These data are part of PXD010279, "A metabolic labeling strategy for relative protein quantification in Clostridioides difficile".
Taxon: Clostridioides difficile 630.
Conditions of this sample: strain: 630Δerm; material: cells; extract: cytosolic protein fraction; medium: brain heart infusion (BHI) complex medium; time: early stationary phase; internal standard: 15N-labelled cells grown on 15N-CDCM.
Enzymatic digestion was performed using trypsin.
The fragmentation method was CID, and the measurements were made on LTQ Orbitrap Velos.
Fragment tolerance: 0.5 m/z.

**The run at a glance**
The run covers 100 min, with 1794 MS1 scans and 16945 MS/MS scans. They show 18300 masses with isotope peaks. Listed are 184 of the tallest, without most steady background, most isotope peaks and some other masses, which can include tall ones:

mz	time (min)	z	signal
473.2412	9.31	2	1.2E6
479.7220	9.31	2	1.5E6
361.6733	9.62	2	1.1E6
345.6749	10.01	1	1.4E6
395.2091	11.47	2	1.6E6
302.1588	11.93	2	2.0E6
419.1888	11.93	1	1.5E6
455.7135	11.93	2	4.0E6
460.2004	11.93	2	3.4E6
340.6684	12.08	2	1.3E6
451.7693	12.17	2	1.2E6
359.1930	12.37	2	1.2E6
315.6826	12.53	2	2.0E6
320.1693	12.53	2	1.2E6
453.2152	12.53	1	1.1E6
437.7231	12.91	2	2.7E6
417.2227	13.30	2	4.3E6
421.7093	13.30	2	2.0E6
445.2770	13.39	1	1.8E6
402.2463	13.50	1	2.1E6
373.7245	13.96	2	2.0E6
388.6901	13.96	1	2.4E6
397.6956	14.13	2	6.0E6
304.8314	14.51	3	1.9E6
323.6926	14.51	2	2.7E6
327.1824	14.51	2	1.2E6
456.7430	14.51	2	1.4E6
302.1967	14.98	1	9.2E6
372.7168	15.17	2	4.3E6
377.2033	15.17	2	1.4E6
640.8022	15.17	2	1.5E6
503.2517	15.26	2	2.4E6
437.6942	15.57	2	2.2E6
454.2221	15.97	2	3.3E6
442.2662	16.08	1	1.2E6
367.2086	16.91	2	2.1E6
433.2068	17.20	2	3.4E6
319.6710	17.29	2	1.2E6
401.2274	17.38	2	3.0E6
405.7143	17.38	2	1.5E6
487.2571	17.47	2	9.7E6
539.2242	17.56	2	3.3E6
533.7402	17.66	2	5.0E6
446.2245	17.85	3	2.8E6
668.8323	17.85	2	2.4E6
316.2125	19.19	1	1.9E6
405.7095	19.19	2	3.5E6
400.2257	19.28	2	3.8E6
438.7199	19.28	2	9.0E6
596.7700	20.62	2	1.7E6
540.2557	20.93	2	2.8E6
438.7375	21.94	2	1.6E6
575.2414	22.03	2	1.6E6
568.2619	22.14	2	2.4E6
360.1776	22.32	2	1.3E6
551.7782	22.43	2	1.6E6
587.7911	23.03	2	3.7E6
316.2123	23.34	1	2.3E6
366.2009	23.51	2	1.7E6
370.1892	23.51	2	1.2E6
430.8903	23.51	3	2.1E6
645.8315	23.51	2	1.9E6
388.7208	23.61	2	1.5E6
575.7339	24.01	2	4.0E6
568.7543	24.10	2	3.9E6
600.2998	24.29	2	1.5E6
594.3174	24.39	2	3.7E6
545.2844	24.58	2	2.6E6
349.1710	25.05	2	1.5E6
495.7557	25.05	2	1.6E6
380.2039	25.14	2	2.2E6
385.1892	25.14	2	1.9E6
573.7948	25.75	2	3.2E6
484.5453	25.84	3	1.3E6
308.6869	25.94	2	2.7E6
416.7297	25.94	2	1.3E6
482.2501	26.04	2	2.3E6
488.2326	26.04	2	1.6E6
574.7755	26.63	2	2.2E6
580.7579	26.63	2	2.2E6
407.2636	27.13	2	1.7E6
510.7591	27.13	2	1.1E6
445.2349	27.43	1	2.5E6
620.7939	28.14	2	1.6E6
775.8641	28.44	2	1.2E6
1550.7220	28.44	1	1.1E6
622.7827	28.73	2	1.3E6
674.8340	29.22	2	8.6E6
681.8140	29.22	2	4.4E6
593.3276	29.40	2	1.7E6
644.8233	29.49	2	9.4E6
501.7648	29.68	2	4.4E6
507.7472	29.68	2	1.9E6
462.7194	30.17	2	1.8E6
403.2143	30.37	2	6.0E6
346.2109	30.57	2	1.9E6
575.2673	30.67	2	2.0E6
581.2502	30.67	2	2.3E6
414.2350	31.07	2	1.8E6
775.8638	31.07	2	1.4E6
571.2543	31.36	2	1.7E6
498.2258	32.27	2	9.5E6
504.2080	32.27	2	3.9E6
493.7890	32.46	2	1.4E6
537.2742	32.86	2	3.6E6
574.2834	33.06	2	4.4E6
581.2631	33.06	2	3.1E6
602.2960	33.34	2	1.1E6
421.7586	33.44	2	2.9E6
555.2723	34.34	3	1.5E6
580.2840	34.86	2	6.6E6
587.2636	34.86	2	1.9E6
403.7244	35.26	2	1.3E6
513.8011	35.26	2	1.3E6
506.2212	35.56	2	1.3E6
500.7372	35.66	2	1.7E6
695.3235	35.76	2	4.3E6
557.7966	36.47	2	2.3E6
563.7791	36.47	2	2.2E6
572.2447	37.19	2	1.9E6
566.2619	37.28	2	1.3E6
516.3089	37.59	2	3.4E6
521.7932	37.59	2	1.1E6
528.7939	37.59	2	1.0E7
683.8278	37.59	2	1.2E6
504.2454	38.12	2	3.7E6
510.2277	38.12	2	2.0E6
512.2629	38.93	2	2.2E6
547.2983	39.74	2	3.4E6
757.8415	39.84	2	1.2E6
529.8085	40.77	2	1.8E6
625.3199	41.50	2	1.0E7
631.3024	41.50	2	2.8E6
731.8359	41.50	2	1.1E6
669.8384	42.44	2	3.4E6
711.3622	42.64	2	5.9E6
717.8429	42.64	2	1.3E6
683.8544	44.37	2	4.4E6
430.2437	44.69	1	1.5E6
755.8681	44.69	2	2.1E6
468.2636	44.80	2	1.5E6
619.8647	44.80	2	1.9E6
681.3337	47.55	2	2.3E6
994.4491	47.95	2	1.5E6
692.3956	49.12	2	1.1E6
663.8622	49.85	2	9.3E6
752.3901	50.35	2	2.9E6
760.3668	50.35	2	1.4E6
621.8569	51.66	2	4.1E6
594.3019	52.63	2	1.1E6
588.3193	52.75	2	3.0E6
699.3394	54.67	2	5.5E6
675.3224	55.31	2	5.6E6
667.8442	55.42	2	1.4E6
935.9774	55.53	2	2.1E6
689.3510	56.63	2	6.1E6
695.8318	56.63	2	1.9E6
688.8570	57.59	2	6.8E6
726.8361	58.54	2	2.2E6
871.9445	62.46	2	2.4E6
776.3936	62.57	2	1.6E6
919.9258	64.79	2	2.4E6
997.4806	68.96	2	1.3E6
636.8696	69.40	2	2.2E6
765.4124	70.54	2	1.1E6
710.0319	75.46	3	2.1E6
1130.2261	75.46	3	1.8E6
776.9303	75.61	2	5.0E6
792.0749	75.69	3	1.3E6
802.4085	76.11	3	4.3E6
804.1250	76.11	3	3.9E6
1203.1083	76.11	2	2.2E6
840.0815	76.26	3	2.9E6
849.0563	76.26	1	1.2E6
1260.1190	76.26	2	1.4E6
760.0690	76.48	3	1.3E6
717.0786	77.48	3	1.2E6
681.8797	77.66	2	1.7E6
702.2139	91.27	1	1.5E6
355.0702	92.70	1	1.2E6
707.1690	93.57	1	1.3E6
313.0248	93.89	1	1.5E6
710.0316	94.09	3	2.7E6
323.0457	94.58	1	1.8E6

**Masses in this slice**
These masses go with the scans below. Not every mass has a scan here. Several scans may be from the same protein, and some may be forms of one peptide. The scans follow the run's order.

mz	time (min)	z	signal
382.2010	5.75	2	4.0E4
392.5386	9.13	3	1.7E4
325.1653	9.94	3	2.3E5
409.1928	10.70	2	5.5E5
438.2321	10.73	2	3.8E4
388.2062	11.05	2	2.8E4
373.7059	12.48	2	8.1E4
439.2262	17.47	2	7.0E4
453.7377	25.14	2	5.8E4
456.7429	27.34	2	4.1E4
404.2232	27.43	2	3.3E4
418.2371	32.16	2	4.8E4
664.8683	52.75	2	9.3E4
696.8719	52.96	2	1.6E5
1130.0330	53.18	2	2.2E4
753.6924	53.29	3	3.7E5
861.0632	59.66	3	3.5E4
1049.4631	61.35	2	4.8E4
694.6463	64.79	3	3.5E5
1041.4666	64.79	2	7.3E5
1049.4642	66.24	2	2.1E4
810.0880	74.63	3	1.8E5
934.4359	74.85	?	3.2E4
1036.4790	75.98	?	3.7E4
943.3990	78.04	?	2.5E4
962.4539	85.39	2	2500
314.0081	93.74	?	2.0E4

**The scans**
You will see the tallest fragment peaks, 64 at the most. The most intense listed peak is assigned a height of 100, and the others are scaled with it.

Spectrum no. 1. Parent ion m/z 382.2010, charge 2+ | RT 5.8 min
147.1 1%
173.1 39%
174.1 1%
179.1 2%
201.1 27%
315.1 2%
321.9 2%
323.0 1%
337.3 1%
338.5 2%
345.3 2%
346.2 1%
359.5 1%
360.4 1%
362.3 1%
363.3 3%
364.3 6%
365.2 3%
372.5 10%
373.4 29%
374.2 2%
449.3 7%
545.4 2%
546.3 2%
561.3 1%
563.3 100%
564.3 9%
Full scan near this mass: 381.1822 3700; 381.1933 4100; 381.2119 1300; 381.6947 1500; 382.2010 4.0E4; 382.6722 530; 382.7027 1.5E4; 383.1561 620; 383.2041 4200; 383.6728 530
Sequence: SLNSNTK
Estimated confidence: confident, 99%
Protein: Maltose phosphorylase/glycosyl hydrolase/vacuolar acid trehalase (mapA, Q185X8)
Explained peaks: 563.3 is y5, 173.1 is a2, 373.4 is precursor-H2O++, 201.1 is b2, 564.3 is y5 M+1, 449.3 is y4, 338.5 is y6++, 345.3 is y3-NH3

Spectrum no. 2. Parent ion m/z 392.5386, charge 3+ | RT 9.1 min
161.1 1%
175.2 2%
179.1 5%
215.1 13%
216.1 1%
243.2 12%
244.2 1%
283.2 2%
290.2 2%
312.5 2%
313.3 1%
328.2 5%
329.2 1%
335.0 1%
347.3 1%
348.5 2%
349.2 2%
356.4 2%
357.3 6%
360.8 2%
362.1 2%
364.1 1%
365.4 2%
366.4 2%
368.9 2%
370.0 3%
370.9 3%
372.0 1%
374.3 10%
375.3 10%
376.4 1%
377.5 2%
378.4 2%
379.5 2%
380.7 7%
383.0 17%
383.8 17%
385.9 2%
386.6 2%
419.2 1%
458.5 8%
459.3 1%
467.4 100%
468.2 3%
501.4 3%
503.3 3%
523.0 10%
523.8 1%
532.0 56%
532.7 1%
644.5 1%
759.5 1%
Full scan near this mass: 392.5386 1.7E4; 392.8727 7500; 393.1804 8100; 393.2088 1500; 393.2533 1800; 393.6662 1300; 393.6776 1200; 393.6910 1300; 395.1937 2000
Sequence: IEGSNKKEDR
Estimated confidence: confident, 99%
Protein: Iron-sulfur protein (CD630_07300, Q189S3)
Explained peaks: 467.4 is y8++, 532.0 is y9++, 215.1 is a2, 243.2 is b2, 523.0 is y9-H2O++, 458.5 is y8-H2O++

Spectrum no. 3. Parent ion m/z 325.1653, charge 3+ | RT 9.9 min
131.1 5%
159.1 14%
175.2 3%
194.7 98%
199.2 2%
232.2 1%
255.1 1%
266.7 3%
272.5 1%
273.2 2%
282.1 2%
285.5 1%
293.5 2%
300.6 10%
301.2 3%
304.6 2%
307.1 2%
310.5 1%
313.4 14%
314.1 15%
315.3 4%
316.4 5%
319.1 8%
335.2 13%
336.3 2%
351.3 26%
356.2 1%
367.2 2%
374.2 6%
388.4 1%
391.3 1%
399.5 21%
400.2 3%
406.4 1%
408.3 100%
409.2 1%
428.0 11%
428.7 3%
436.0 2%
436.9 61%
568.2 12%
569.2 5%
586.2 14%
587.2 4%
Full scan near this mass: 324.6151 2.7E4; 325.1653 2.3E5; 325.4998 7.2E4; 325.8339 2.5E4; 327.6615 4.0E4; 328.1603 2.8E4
Sequence: TGNTPDGRR
Estimated confidence: confident, 99%
Protein: Formate acetyltransferase (plfB, Q189V5)
Explained peaks: 408.3 is y7++, 194.7 is y3++, 436.9 is y8++, 351.3 is y6++, 399.5 is y7-H2O++, 586.2 is b6, 313.4 is b7-H2O++ or y2-H2O, 159.1 is b2, 568.2 is b6-H2O, 428.0 is y8-H2O++, 300.6 is y5++, 374.2 is b4, 131.1 is a2, 587.2 is b6 M+1, 175.2 is y1

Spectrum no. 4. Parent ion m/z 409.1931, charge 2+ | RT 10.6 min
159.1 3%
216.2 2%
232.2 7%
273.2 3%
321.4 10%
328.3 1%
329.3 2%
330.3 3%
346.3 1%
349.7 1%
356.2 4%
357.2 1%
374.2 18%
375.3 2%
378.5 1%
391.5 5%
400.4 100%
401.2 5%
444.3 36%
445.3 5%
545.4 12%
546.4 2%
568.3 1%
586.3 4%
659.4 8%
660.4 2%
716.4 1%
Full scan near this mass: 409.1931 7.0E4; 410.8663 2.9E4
Compared with scan 3, this peptide measures about 156.10 Da lighter. The peaks in common include scan 3's b2, b4 and b6.
Sequence: TGNTPDGR
Estimated confidence: confident, 99%
Protein: Formate acetyltransferase (plfB, Q189V5)
Explained peaks: 400.4 is precursor-H2O++, 444.3 is y4, 374.2 is b4, 545.4 is y5, 321.4 is y6-H2O++, 659.4 is y6, 232.2 is y2, 445.3 is y4 M+1, 356.2 is b4-H2O, 586.3 is b6, 273.2 is b3, 159.1 is b2, 546.4 is y5 M+1, 375.3 is b4 M+1, 660.4 is y6 M+1, 568.3 is b6-H2O

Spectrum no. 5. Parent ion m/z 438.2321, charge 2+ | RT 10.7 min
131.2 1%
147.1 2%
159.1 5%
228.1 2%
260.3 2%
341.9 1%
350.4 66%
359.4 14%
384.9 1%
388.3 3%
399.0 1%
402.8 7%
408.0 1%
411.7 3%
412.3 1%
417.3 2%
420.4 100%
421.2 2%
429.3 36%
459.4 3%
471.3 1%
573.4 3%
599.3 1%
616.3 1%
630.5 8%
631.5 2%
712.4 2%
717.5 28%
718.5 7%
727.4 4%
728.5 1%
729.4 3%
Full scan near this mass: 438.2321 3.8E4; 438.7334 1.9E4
Sequence: ASSGNAQIK
Estimated confidence: confident, 99%
Protein: Iron-sulfur protein (CD630_07300, Q189S3)
Explained peaks: 350.4 is y7-H2O++, 429.3 is precursor-H2O++, 717.5 is y7, 359.4 is y7++, 630.5 is y6, 402.8 is y8++, 718.5 is y7 M+1, 159.1 is b2, 729.4 is b8, 459.4 is y4, 573.4 is y5, 388.3 is y3, 260.3 is y2, 712.4 is b8-NH3, 228.1 is b3-H2O, 147.1 is y1, 631.5 is y6 M+1, 616.3 is b7, 131.2 is a2

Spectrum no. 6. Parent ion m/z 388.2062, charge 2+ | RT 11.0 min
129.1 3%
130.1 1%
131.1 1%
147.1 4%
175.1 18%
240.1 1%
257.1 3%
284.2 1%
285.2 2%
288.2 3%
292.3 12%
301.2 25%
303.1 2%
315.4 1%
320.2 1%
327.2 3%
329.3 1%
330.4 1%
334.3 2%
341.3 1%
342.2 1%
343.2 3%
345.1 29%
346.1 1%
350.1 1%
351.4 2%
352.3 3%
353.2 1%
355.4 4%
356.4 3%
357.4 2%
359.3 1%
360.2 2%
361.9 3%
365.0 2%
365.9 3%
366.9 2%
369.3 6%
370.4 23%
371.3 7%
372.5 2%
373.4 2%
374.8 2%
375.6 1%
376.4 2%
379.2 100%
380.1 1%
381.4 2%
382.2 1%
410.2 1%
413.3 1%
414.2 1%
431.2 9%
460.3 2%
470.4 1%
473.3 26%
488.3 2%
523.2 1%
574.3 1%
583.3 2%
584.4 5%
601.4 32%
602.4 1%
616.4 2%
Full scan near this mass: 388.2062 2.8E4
Sequence: SSQQGIR
Estimated confidence: confident, 99%
Protein: Maltose phosphorylase/glycosyl hydrolase/vacuolar acid trehalase (mapA, Q185X8)
Explained peaks: 379.2 is precursor-H2O++, 601.4 is y5, 345.1 is y3 or y6++, 473.3 is y4, 301.2 is y5++, 175.1 is b2 or y1, 431.2 is b4, 147.1 is a2, 288.2 is y2, 327.2 is y3-H2O, 285.2 is b3-H2O, 488.3 is b5, 303.1 is b3, 602.4 is y5 M+1

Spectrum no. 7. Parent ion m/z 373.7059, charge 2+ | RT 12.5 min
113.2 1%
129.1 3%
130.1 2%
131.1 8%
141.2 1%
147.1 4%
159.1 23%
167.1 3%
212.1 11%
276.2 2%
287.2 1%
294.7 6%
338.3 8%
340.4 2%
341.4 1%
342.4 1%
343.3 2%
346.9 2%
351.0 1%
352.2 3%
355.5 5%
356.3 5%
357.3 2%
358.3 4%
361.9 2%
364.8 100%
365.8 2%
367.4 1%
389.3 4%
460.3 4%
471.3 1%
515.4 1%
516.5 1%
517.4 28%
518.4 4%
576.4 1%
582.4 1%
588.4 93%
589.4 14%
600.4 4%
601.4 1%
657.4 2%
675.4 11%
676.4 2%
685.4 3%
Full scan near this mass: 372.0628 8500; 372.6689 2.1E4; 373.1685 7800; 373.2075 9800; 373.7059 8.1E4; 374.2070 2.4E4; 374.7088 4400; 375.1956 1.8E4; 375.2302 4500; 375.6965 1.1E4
Sequence: ASAGAIEK
Estimated confidence: confident, 99%
Protein: Iron-sulfur protein (CD630_07300, Q189S3)
Explained peaks: 364.8 is precursor-H2O++, 588.4 is y6, 517.4 is y5, 159.1 is b2, 589.4 is y6 M+1, 675.4 is y7, 212.1 is b3-H2O, 338.3 is y7++, 131.1 is a2, 294.7 is y6++, 147.1 is y1, 518.4 is y5 M+1, 389.3 is y3, 460.3 is y4, 600.4 is b7, 358.3 is b5, 129.1 is y1-H2O, 676.4 is y7 M+1, 657.4 is y7-H2O, 601.4 is b7 M+1

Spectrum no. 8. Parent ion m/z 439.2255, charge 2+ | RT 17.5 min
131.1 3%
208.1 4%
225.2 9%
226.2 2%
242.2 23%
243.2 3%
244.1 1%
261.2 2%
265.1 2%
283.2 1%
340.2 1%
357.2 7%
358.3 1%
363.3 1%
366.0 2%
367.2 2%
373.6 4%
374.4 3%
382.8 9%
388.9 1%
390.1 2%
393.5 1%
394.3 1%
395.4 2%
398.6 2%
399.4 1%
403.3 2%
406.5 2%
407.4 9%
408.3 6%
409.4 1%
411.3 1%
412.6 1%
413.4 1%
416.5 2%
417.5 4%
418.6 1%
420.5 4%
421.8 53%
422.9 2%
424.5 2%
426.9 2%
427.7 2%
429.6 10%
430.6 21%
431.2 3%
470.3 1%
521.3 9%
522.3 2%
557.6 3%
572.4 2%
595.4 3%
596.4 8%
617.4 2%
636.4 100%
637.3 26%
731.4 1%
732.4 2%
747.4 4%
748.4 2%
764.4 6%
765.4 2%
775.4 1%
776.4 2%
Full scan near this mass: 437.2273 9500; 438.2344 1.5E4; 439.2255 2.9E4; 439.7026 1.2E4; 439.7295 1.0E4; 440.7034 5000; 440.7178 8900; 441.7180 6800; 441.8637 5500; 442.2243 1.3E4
Sequence: LQDIM(ox)NK
Estimated confidence: confident, 99%
Protein: DNA helicase, UvrD/REP type (CD630_13300, Q18BJ7)
Explained peaks: 636.4 is y5, 637.3 is y5 M+1, 242.2 is b2, 430.6 is precursor-H2O++, 225.2 is b2-NH3, 521.3 is y4, 382.8 is y6++, 357.2 is b3, 764.4 is y6, 747.4 is y6-NH3, 522.3 is y4 M+1, 261.2 is y2, 765.4 is y6 M+1, 748.4 is y6-NH3 M+1, 358.3 is b3 M+1

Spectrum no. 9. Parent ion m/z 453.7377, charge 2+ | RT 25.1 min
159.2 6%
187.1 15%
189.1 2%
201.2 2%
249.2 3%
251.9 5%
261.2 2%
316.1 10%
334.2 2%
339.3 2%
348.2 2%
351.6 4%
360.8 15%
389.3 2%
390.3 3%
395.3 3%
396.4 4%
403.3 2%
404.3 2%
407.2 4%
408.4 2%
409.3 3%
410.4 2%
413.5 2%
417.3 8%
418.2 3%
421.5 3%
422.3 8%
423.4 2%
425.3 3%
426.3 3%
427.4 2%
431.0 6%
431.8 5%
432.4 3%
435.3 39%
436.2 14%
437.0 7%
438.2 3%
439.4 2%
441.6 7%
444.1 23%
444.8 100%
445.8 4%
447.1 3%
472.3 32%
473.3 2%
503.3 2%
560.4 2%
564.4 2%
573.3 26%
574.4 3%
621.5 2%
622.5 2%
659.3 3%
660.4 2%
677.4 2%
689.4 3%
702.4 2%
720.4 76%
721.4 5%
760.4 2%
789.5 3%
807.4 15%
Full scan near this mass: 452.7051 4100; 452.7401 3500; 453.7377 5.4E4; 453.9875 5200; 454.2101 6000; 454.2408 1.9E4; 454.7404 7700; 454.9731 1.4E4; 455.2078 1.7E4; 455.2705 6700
Sequence: VSFTPNNK
Estimated confidence: confident, 99%
Protein: Iron-sulfur protein (CD630_07300, Q189S3)
Explained peaks: 444.8 is precursor-H2O++, 720.4 is y6, 435.3 is b4, 472.3 is y4, 573.3 is y5, 360.8 is y6++, 807.4 is y7, 187.1 is b2, 436.2 is b4 M+1, 316.1 is b3-H2O, 417.3 is b4-H2O, 159.2 is a2, 721.4 is y6 M+1, 407.2 is a4, 574.4 is y5 M+1, 418.2 is b4-H2O M+1, 789.5 is y7-H2O, 334.2 is b3, 261.2 is y2, 702.4 is y6-H2O, 760.4 is b7, 473.3 is y4 M+1

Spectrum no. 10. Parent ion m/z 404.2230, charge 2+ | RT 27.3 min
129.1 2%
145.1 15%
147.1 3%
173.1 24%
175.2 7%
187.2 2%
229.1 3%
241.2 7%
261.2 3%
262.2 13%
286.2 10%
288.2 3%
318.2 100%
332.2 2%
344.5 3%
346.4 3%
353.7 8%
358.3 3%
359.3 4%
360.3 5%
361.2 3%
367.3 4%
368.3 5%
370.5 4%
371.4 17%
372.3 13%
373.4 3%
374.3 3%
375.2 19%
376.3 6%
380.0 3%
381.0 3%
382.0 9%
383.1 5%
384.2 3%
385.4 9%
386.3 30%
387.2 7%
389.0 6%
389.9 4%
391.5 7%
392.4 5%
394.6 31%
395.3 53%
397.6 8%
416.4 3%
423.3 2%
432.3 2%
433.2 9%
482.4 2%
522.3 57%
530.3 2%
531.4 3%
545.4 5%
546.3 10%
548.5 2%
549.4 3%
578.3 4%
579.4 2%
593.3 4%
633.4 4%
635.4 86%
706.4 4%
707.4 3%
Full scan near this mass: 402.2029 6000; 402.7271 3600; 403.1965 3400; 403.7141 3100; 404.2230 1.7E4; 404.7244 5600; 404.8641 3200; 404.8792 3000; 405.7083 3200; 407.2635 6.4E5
Sequence: TAIM(ox)LSR
Estimated confidence: confident, 99%
Protein: DNA helicase, UvrD/REP type (CD630_13300, Q18BJ7)
Explained peaks: 318.2 is y5++, 635.4 is y5, 522.3 is y4, 395.3 is precursor-H2O++, 173.1 is b2, 375.2 is y3, 145.1 is a2, 262.2 is y2, 286.2 is b3, 546.3 is b5, 433.2 is b4, 175.2 is y1, 376.3 is y3 M+1, 706.4 is y6, 633.4 is b6, 707.4 is y6 M+1

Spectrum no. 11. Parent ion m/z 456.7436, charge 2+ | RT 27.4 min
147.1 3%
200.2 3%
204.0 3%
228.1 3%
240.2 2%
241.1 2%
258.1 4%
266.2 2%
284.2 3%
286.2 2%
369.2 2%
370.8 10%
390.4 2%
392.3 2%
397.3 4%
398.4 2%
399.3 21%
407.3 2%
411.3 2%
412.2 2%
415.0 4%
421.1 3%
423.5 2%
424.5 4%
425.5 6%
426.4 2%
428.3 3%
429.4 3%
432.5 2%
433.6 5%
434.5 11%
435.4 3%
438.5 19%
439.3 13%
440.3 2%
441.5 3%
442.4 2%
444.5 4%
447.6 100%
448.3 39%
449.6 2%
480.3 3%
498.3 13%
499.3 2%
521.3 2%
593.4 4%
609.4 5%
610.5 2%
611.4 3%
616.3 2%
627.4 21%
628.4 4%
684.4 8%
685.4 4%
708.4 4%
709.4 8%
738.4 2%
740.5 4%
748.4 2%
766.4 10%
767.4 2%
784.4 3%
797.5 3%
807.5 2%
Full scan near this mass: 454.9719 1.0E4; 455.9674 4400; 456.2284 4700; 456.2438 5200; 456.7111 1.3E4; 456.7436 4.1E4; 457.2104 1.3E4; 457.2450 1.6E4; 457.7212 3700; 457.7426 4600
Sequence: N(deam)GLETLHK
Estimated confidence: confident, 99%
Protein: Iron-sulfur protein (CD630_07300, Q189S3)
Explained peaks: 447.6 is precursor-H2O++, 399.3 is y7++, 627.4 is y5, 498.3 is y4, 370.8 is y6++, 766.4 is b7, 609.4 is y5-H2O, 628.4 is y5 M+1, 258.1 is a3, 740.5 is y6, 284.2 is y2, 480.3 is y4-H2O, 797.5 is y7, 147.1 is y1, 266.2 is y2-H2O, 610.5 is y5-H2O M+1, 748.4 is b7-H2O, 767.4 is b7 M+1, 286.2 is b3

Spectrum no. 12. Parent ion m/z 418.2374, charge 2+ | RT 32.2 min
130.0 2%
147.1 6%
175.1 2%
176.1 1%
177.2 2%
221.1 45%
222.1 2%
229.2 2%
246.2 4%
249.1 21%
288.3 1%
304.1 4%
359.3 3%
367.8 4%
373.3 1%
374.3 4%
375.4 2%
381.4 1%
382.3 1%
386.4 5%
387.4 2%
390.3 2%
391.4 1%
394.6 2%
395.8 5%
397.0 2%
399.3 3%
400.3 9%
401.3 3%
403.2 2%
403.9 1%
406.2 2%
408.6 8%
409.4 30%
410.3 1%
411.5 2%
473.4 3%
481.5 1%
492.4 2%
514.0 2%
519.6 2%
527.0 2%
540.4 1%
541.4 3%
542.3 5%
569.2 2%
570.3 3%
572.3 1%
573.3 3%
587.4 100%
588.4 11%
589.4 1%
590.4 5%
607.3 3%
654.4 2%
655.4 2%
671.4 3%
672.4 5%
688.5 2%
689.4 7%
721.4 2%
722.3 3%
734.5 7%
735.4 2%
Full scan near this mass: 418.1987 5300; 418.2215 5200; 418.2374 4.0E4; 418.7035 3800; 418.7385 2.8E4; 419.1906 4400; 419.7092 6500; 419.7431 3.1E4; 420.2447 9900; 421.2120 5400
Sequence: TFNNLVK
Estimated confidence: confident, 99%
Protein: DNA helicase, UvrD/REP type (CD630_13300, Q18BJ7)
Explained peaks: 587.4 is y5, 221.1 is a2, 409.4 is precursor-H2O++, 249.1 is b2, 588.4 is y5 M+1, 734.5 is y6, 689.4 is b6, 147.1 is y1, 672.4 is b6-NH3, 590.4 is b5, 246.2 is y2, 367.8 is y6++, 473.4 is y4, 359.3 is y3, 671.4 is b6-H2O, 573.3 is b5-NH3, 570.3 is y5-NH3, 735.4 is y6 M+1

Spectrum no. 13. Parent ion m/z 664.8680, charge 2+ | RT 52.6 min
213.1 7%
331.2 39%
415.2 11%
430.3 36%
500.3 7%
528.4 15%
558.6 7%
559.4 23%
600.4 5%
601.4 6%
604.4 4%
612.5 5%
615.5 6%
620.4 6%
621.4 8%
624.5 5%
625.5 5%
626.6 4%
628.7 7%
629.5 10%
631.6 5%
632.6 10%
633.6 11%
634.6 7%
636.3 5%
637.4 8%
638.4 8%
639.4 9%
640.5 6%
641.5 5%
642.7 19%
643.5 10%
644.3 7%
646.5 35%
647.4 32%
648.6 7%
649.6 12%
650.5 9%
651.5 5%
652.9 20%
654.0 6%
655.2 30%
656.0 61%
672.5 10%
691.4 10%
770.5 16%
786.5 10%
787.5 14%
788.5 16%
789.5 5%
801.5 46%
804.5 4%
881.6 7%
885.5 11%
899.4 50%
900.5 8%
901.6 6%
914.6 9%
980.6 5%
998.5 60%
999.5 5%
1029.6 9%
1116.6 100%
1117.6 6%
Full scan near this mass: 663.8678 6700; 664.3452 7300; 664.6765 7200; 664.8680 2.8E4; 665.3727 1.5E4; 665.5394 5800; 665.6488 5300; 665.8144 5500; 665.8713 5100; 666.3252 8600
Sequence: VISDIEIEVPSK
Estimated confidence: confident, 99%
Protein: Iron-sulfur protein (CD630_07300, Q189S3)
Explained peaks: 1116.6 is y10, 656.0 is precursor-H2O++, 998.5 is b9, 899.4 is b8, 801.5 is y7, 331.2 is y3, 430.3 is y4, 559.4 is y5, 770.5 is b7, 528.4 is b5, 415.2 is b4, 672.5 is y6, 639.4 is b6-H2O, 914.6 is y8, 1029.6 is y9, 900.5 is b8 M+1, 213.1 is b2, 500.3 is a5, 881.6 is b8-H2O, 1117.6 is y10 M+1, 615.5 is y11++, 999.5 is b9 M+1, 980.6 is b9-H2O

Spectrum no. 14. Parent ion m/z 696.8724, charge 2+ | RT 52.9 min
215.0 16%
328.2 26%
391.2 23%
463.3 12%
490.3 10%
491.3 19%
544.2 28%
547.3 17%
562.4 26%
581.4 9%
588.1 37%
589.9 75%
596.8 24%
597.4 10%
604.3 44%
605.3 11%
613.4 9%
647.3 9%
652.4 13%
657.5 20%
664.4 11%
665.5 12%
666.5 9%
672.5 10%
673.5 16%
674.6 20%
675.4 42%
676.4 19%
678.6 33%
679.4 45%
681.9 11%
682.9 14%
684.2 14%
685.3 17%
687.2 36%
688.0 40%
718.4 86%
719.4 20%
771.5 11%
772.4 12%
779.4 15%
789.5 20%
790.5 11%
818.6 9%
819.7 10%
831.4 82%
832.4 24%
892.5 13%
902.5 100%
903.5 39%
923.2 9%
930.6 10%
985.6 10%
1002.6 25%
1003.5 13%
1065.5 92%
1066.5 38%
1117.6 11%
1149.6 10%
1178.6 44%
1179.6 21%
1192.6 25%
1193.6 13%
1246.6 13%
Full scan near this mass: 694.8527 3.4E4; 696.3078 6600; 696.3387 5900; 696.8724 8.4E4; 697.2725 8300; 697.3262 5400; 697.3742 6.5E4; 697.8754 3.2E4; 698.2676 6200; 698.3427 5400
Sequence: TLLYAINGGVDEK
Estimated confidence: confident, 99%
Protein: Formate acetyltransferase (plfB, Q189V5)
Explained peaks: 902.5 is y9, 1065.5 is y10, 718.4 is y7, 831.4 is y8, 589.9 is y11++, 1178.6 is y11, 604.3 is y6, 675.4 is b6, 688.0 is precursor-H2O++, 1066.5 is y10 M+1, 544.2 is b5-H2O, 562.4 is b5, 328.2 is b3, 1002.6 is b10, 832.4 is y8 M+1, 391.2 is y3, 1179.6 is y11 M+1, 789.5 is b7, 719.4 is y7 M+1, 657.5 is b6-H2O, 676.4 is b6 M+1, 491.3 is b4, 547.3 is y5, 215.0 is b2, 1003.5 is b10 M+1, 1246.6 is b12, 772.4 is b7-NH3, 463.3 is a4, 605.3 is y6 M+1, 1117.6 is b11, 790.5 is b7 M+1, 771.5 is b7-H2O, 490.3 is y4, 985.6 is b10-NH3

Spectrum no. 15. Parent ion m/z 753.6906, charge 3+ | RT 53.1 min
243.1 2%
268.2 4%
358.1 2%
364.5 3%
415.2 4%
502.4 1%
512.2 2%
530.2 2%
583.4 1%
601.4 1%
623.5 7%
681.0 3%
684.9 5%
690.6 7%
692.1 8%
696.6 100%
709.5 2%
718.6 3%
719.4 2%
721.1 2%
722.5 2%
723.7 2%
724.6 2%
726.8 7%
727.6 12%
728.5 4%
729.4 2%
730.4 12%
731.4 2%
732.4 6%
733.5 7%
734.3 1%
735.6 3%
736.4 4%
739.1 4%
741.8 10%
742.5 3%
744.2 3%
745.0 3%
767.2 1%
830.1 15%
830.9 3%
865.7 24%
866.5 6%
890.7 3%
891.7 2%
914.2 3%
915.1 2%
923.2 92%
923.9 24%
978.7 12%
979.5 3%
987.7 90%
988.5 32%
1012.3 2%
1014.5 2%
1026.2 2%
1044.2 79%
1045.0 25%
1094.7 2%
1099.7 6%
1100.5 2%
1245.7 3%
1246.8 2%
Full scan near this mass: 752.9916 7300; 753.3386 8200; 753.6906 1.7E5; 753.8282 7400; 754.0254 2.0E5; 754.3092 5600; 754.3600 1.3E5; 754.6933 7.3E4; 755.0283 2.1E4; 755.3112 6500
Sequence: ATLEDAM(ox)EHPEEYPQLTIR
Estimated confidence: confident, 99%
Protein: Formate acetyltransferase (plfB, Q189V5)
Explained peaks: 696.6 is y17+++, 923.2 is y15++, 987.7 is y16++, 1044.2 is y17++, 865.7 is y14++, 830.1 is y13++, 727.6 is y6, 978.7 is y16-H2O++, 730.4 is b7-H2O or y18+++, 692.1 is y11++, 623.5 is y10++, 268.2 is b3-H2O, 415.2 is b4, 728.5 is y6 M+1, 1245.7 is y10, 890.7 is y7, 891.7 is y7 M+1, 530.2 is b5, 1014.5 is b9, 1246.8 is y10 M+1

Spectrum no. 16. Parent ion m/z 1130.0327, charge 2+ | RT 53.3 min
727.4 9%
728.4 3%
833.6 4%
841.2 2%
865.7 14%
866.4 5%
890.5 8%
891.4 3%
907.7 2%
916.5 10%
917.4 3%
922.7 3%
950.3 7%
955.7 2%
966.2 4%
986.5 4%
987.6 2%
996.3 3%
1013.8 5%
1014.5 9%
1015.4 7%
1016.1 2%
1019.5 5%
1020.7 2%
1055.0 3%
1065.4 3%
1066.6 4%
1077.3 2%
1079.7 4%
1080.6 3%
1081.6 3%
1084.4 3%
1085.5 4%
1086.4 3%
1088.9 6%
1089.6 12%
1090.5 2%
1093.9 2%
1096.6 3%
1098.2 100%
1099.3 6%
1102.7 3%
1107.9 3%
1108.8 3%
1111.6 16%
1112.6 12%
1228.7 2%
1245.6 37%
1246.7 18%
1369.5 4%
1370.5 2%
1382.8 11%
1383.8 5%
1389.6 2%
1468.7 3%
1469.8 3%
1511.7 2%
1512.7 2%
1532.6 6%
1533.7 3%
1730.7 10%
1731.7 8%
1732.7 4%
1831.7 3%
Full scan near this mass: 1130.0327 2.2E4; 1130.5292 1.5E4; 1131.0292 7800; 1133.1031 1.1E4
Same neutral mass as scan 15, at another charge and at about the same time. The peaks in common include that scan's b9, y6, y7, y10 and y14++.
Sequence: ATLEDAM(ox)EHPEEYPQLTIR
Estimated confidence: confident, 99%
Protein: Formate acetyltransferase (plfB, Q189V5)
Explained peaks: 1245.6 is y10, 1246.7 is y10 M+1, 1111.6 is b10, 865.7 is y14++, 1112.6 is b10 M+1, 1382.8 is y11, 1014.5 is b9, 727.4 is y6, 890.5 is y7, 1015.4 is b9 M+1, 1532.6 is b13, 1383.8 is y11 M+1, 1019.5 is y8, 1369.5 is b12, 728.4 is y6 M+1, 891.4 is y7 M+1, 1533.7 is b13 M+1, 1228.7 is y10-NH3, 1511.7 is y12, 1512.7 is y12 M+1, 1370.5 is b12 M+1

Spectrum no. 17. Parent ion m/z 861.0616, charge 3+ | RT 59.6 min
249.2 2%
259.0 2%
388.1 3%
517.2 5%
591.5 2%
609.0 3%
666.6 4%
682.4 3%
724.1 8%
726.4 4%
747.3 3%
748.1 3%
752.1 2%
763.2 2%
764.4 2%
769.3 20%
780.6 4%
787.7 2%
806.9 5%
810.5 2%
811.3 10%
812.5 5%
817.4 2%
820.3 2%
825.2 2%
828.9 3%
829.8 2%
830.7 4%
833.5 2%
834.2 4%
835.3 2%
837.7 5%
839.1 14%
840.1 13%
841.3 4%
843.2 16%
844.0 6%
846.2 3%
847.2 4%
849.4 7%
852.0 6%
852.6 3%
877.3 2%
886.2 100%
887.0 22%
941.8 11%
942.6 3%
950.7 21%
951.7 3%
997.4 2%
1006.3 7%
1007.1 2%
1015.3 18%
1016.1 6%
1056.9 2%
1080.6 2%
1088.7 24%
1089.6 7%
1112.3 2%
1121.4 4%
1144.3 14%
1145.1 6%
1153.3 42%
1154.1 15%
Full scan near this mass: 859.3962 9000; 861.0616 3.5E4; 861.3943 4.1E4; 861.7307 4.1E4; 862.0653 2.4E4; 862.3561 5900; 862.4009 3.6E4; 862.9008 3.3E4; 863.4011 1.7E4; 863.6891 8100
Sequence: YIEM(ox)EEPNLDDNISDVDRLER
Estimated confidence: confident, 99%
Protein: Iron-sulfur protein (CD630_07300, Q189S3)
Explained peaks: 886.2 is y15++, 1153.3 is y19++, 1088.7 is y18++, 950.7 is y16++, 769.3 is y19+++ or y6-H2O, 1015.3 is y17++, 1144.3 is y19-H2O++, 941.8 is y16-H2O++ or y16-NH3++, 811.3 is b6, 812.5 is b6 M+1, 666.6 is y11++, 609.0 is y10++, 682.4 is b5, 388.1 is b3-H2O, 249.2 is a2

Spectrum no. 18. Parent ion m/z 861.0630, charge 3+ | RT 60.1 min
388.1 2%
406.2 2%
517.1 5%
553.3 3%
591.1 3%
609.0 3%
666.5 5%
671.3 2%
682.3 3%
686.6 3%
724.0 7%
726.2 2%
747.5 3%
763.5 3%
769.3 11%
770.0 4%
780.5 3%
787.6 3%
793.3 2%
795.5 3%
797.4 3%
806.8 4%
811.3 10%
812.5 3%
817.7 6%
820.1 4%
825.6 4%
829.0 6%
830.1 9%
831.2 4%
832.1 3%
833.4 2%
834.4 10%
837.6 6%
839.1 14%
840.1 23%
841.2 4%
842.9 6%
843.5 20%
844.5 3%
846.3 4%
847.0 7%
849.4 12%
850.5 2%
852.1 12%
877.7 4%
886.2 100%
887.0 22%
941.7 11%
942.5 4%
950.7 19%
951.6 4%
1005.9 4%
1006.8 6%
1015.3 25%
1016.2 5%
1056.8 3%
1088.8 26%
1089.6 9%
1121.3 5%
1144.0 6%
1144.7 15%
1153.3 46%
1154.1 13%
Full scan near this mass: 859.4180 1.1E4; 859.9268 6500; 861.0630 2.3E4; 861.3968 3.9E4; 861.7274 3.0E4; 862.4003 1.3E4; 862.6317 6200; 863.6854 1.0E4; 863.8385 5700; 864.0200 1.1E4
The same precursor as scan 17. Shared peaks include that scan's b6, y10++, y11++, y15++, y16++, y17++, y18++ and y19++.
Sequence: YIEM(ox)EEPNLDDNISDVDRLER
Estimated confidence: confident, 99%
Protein: Iron-sulfur protein (CD630_07300, Q189S3)
Explained peaks: 886.2 is y15++, 1153.3 is y19++, 1088.8 is y18++, 1015.3 is y17++, 950.7 is y16++, 941.7 is y16-H2O++, 769.3 is y6-H2O or y19+++, 811.3 is b6, 724.0 is y12++, 837.6 is y14++, 666.5 is y11++, 787.6 is y6, 609.0 is y10++, 780.5 is y13++, 682.3 is b5, 553.3 is b4, 793.3 is b6-H2O, 406.2 is b3

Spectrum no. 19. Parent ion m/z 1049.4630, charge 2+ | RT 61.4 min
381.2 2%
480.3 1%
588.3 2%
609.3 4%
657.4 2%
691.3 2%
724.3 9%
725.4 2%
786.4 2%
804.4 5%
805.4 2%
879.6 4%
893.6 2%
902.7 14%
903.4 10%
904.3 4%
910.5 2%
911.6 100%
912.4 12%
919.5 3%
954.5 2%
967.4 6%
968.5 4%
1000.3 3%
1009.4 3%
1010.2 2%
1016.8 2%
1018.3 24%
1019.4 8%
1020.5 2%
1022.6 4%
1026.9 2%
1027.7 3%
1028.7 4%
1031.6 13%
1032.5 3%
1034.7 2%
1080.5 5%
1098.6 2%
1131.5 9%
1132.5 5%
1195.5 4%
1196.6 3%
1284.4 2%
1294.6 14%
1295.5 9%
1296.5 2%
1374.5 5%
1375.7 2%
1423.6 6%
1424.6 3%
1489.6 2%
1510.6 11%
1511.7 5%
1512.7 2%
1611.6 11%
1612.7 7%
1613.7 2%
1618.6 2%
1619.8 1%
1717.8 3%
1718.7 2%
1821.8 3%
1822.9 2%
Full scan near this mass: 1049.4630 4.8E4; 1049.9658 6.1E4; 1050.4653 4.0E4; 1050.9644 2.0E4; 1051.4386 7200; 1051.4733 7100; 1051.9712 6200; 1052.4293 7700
Sequence: FEPITSEYLDYDEVM(diox)SK
Estimated confidence: likely, 80%
Protein: Formate acetyltransferase (plfB, Q189V5), if the peptide is right
Explained peaks: 911.6 is y15++, 1018.3 is y8, 1294.6 is y10, 902.7 is y15-H2O++, 1611.6 is y13, 1510.6 is y12, 903.4 is y7, 1131.5 is y9, 1295.5 is y10 M+1, 1019.4 is y8 M+1, 1612.7 is y13 M+1, 967.4 is b8, 1423.6 is y11, 1511.7 is y12 M+1, 1132.5 is y9 M+1, 804.4 is b7, 1080.5 is b9, 1195.5 is b10, 904.3 is y7 M+1, 968.5 is b8 M+1, 1424.6 is y11 M+1, 1000.3 is y8-H2O, 1196.6 is b10 M+1, 1821.8 is y15, 786.4 is b7-H2O, 588.3 is b5, 1822.9 is y15 M+1, 805.4 is b7 M+1

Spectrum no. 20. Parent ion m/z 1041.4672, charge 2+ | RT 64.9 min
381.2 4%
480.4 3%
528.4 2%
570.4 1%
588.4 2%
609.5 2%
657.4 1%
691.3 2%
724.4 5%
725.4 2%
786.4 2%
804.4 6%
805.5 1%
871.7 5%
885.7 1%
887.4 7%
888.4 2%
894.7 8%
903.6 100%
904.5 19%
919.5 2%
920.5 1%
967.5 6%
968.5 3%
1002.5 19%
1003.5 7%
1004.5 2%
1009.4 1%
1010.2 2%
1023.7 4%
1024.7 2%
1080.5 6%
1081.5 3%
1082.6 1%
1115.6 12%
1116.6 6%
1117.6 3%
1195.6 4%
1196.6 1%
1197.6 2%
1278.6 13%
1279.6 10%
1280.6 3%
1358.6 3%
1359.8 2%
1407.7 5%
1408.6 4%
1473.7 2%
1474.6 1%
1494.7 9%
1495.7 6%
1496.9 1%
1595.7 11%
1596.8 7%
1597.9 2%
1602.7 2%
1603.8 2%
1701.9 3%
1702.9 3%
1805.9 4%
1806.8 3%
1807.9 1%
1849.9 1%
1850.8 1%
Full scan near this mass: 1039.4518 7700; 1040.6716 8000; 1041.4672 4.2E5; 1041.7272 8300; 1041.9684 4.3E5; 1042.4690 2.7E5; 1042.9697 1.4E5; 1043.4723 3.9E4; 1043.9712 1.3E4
Sequence: FEPITSEYLDYDEVM(ox)SK
Estimated confidence: confident, 99%
Protein: Formate acetyltransferase (plfB, Q189V5)
Explained peaks: 903.6 is y15++, 1002.5 is y8, 1278.6 is y10, 1115.6 is y9, 1595.7 is y13, 1279.6 is y10 M+1, 1494.7 is y12, 894.7 is y15-H2O++, 887.4 is y7, 1003.5 is y8 M+1, 1596.8 is y13 M+1, 1495.7 is y12 M+1, 1116.6 is y9 M+1, 804.4 is b7, 1080.5 is b9, 967.5 is b8, 1407.7 is y11, 724.4 is y6, 1195.6 is b10, 1805.9 is y15, 1408.6 is y11 M+1, 381.2 is y3, 1358.6 is b11, 1701.9 is b14, 1806.8 is y15 M+1, 1081.5 is b9 M+1, 968.5 is b8 M+1, 1702.9 is b14 M+1, 480.4 is y4, 1473.7 is b12, 609.5 is y5, 1602.7 is b13, 588.4 is b5, 725.4 is y6 M+1, 786.4 is b7-H2O, 1359.8 is b11 M+1, 888.4 is y7 M+1, 1603.8 is b13 M+1, 1196.6 is b10 M+1, 657.4 is b6-H2O, 805.5 is b7 M+1, 570.4 is b5-H2O, 1474.6 is b12 M+1

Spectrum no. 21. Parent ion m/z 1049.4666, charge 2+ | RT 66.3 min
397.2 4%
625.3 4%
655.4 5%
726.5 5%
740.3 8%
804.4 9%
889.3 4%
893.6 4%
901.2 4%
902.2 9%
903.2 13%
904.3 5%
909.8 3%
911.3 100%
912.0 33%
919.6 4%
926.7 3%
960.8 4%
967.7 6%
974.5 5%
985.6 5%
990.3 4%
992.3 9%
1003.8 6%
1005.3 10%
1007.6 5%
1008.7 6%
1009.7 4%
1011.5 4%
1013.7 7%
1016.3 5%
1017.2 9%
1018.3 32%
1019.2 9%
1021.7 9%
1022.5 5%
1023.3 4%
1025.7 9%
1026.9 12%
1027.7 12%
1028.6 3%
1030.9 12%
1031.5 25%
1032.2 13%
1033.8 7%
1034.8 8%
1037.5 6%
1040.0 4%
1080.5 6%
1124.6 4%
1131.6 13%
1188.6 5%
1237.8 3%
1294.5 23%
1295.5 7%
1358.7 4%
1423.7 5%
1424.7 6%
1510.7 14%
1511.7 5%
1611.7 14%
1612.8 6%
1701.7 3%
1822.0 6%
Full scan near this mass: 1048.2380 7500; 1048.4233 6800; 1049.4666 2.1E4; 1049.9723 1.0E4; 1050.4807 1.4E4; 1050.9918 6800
Relative to scan 20, this peptide measures about 16.00 Da heavier. Recurring here: scan 20's b7, b9, b11 and b14. Shifted by that mass: scan 20's y3 to 397.2, y5 to 625.3, y6 to 740.3, y7 to 903.2, y8 to 1018.3.
Sequence: FEPITSEYLDYDEVM(diox)SK
Estimated confidence: probable, 90%
Protein: Formate acetyltransferase (plfB, Q189V5)
Explained peaks: 911.3 is y15++, 1018.3 is y8, 1294.5 is y10, 1510.7 is y12, 1611.7 is y13, 903.2 is y7, 1131.6 is y9, 1019.2 is y8 M+1, 804.4 is b7, 740.3 is y6, 1295.5 is y10 M+1, 1080.5 is b9, 1612.8 is y13 M+1, 1424.7 is y11 M+1, 1822.0 is y15, 1423.7 is y11, 904.3 is y7 M+1, 1511.7 is y12 M+1, 1358.7 is b11, 397.2 is y3, 625.3 is y5, 1701.7 is b14

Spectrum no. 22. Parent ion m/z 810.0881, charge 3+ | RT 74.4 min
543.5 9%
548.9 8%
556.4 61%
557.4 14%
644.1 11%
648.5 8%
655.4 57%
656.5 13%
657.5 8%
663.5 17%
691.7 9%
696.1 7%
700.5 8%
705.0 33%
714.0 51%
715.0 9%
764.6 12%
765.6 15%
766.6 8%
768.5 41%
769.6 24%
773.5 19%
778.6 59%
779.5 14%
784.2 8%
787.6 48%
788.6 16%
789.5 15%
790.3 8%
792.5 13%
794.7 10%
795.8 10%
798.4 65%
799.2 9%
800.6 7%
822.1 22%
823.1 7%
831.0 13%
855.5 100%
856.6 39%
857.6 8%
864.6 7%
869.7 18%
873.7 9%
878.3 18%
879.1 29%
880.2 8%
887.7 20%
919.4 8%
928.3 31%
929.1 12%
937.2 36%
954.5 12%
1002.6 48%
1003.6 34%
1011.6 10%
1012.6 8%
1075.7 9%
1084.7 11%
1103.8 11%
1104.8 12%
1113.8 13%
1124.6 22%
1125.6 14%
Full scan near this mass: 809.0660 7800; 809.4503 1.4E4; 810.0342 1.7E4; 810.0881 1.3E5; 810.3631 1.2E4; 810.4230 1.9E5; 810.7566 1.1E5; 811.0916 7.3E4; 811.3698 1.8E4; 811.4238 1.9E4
Sequence: LPYEHAQDGISNTFSIVPAALGK
Estimated confidence: probable, 90%
Protein: Formate acetyltransferase (plfB, Q189V5)
Explained peaks: 855.5 is y9, 556.4 is y6, 655.4 is y7, 714.0 is b13++, 1002.6 is y10, 787.6 is b14++, 768.5 is y8, 856.6 is y9 M+1, 937.2 is b17++, 1003.6 is y10 M+1, 769.6 is y8 M+1, 1124.6 is b10, 887.7 is b16++, 663.5 is b12++, 1125.6 is b10 M+1, 557.4 is y6 M+1, 831.0 is b15++, 656.5 is y7 M+1, 954.5 is b8 or y19-H2O++, 1011.6 is b9, 700.5 is y14-H2O++

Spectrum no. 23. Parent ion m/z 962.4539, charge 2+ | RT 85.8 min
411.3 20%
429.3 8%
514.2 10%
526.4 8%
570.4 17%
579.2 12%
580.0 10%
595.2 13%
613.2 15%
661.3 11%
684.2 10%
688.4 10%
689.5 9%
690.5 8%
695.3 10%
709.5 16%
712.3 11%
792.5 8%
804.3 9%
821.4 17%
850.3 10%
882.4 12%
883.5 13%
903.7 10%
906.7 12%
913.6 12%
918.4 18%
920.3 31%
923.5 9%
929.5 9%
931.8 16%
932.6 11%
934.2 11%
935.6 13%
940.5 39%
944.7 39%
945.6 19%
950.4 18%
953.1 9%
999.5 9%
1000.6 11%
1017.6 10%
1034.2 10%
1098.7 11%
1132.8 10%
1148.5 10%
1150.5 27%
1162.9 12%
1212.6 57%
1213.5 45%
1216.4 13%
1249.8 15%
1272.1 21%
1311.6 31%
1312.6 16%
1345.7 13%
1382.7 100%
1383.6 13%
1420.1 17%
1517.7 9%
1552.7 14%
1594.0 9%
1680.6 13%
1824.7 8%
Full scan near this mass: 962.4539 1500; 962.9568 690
Sequence: NEQGIAVDFEIEGDYPK
Estimated confidence: confident, 99%
Protein: Formate acetyltransferase (plfB, Q189V5)
Explained peaks: 1382.7 is y12, 1212.6 is y10, 1213.5 is y10 M+1, 1311.6 is y11, 411.3 is b4-H2O, 950.4 is y8, 821.4 is y7, 1312.6 is y11 M+1, 613.2 is b6, 1552.7 is y14, 1680.6 is b15 or y15, 595.2 is b6-H2O, 1216.4 is b11, 1383.6 is y12 M+1, 1345.7 is b12, 579.2 is y5, 712.3 is b7, 514.2 is a5, 695.3 is b7-NH3, 684.2 is a7, 804.3 is y7-NH3, 1517.7 is b14, 429.3 is b4

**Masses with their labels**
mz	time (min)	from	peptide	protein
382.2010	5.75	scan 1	SLNSNTK	mapA
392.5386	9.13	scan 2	IEGSNKKEDR	Iron-sulfur protein (Q189S3)
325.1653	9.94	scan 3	TGNTPDGRR	plfB
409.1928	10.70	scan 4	TGNTPDGR	plfB
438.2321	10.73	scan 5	ASSGNAQIK	Iron-sulfur protein (Q189S3)
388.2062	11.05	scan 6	SSQQGIR	mapA
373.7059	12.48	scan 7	ASAGAIEK	Iron-sulfur protein (Q189S3)
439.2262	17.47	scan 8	LQDIM(ox)NK	DNA helicase, UvrD/REP type (Q18BJ7)
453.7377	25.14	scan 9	VSFTPNNK	Iron-sulfur protein (Q189S3)
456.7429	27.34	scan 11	N(deam)GLETLHK	Iron-sulfur protein (Q189S3)
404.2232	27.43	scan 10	TAIM(ox)LSR	DNA helicase, UvrD/REP type (Q18BJ7)
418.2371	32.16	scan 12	TFNNLVK	DNA helicase, UvrD/REP type (Q18BJ7)
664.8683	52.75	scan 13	VISDIEIEVPSK	Iron-sulfur protein (Q189S3)
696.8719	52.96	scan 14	TLLYAINGGVDEK	plfB
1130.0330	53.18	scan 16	ATLEDAM(ox)EHPEEYPQLTIR	plfB
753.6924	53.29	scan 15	ATLEDAM(ox)EHPEEYPQLTIR	plfB
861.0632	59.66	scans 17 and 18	YIEM(ox)EEPNLDDNISDVDRLER	Iron-sulfur protein (Q189S3)
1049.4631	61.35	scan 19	FEPITSEYLDYDEVM(diox)SK (uncertain)	plfB, if the peptide is right
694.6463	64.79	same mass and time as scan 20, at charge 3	FEPITSEYLDYDEVM(ox)SK	plfB
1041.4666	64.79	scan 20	FEPITSEYLDYDEVM(ox)SK	plfB
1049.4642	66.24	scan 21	FEPITSEYLDYDEVM(diox)SK	plfB
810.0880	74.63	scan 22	LPYEHAQDGISNTFSIVPAALGK	plfB
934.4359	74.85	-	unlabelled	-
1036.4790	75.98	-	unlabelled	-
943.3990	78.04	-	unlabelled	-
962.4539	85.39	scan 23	NEQGIAVDFEIEGDYPK	plfB
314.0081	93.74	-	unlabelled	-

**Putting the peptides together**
- Scans 1 and 6: 2 peptides of Maltose phosphorylase/glycosyl hydrolase/vacuolar acid trehalase (mapA, Q185X8). These scans cover residues 158-164 and 317-323 of its 761 residues.
- Scans 2, 5, 7, 9, 11, 13, 17 and 18: 7 peptides of Iron-sulfur protein (CD630_07300, Q189S3). These scans cover residues 4-11, 79-90, 100-109, 134-154, 239-247, 263-270 and 419-426 of its 642 residues.
- Scans 3, 4, 14, 15, 16, 20, 21, 22 and 23: 7 peptides of Formate acetyltransferase (plfB, Q189V5). These scans cover residues 429-441, 450-466, 537-553, 604-612, 642-664 and 696-714 of its 743 residues. Scan 19 may belong here too.
- Scans 8, 10 and 12: 3 peptides of DNA helicase, UvrD/REP type (CD630_13300, Q18BJ7). These scans cover residues 130-136, 220-226 and 298-304 of its 593 residues.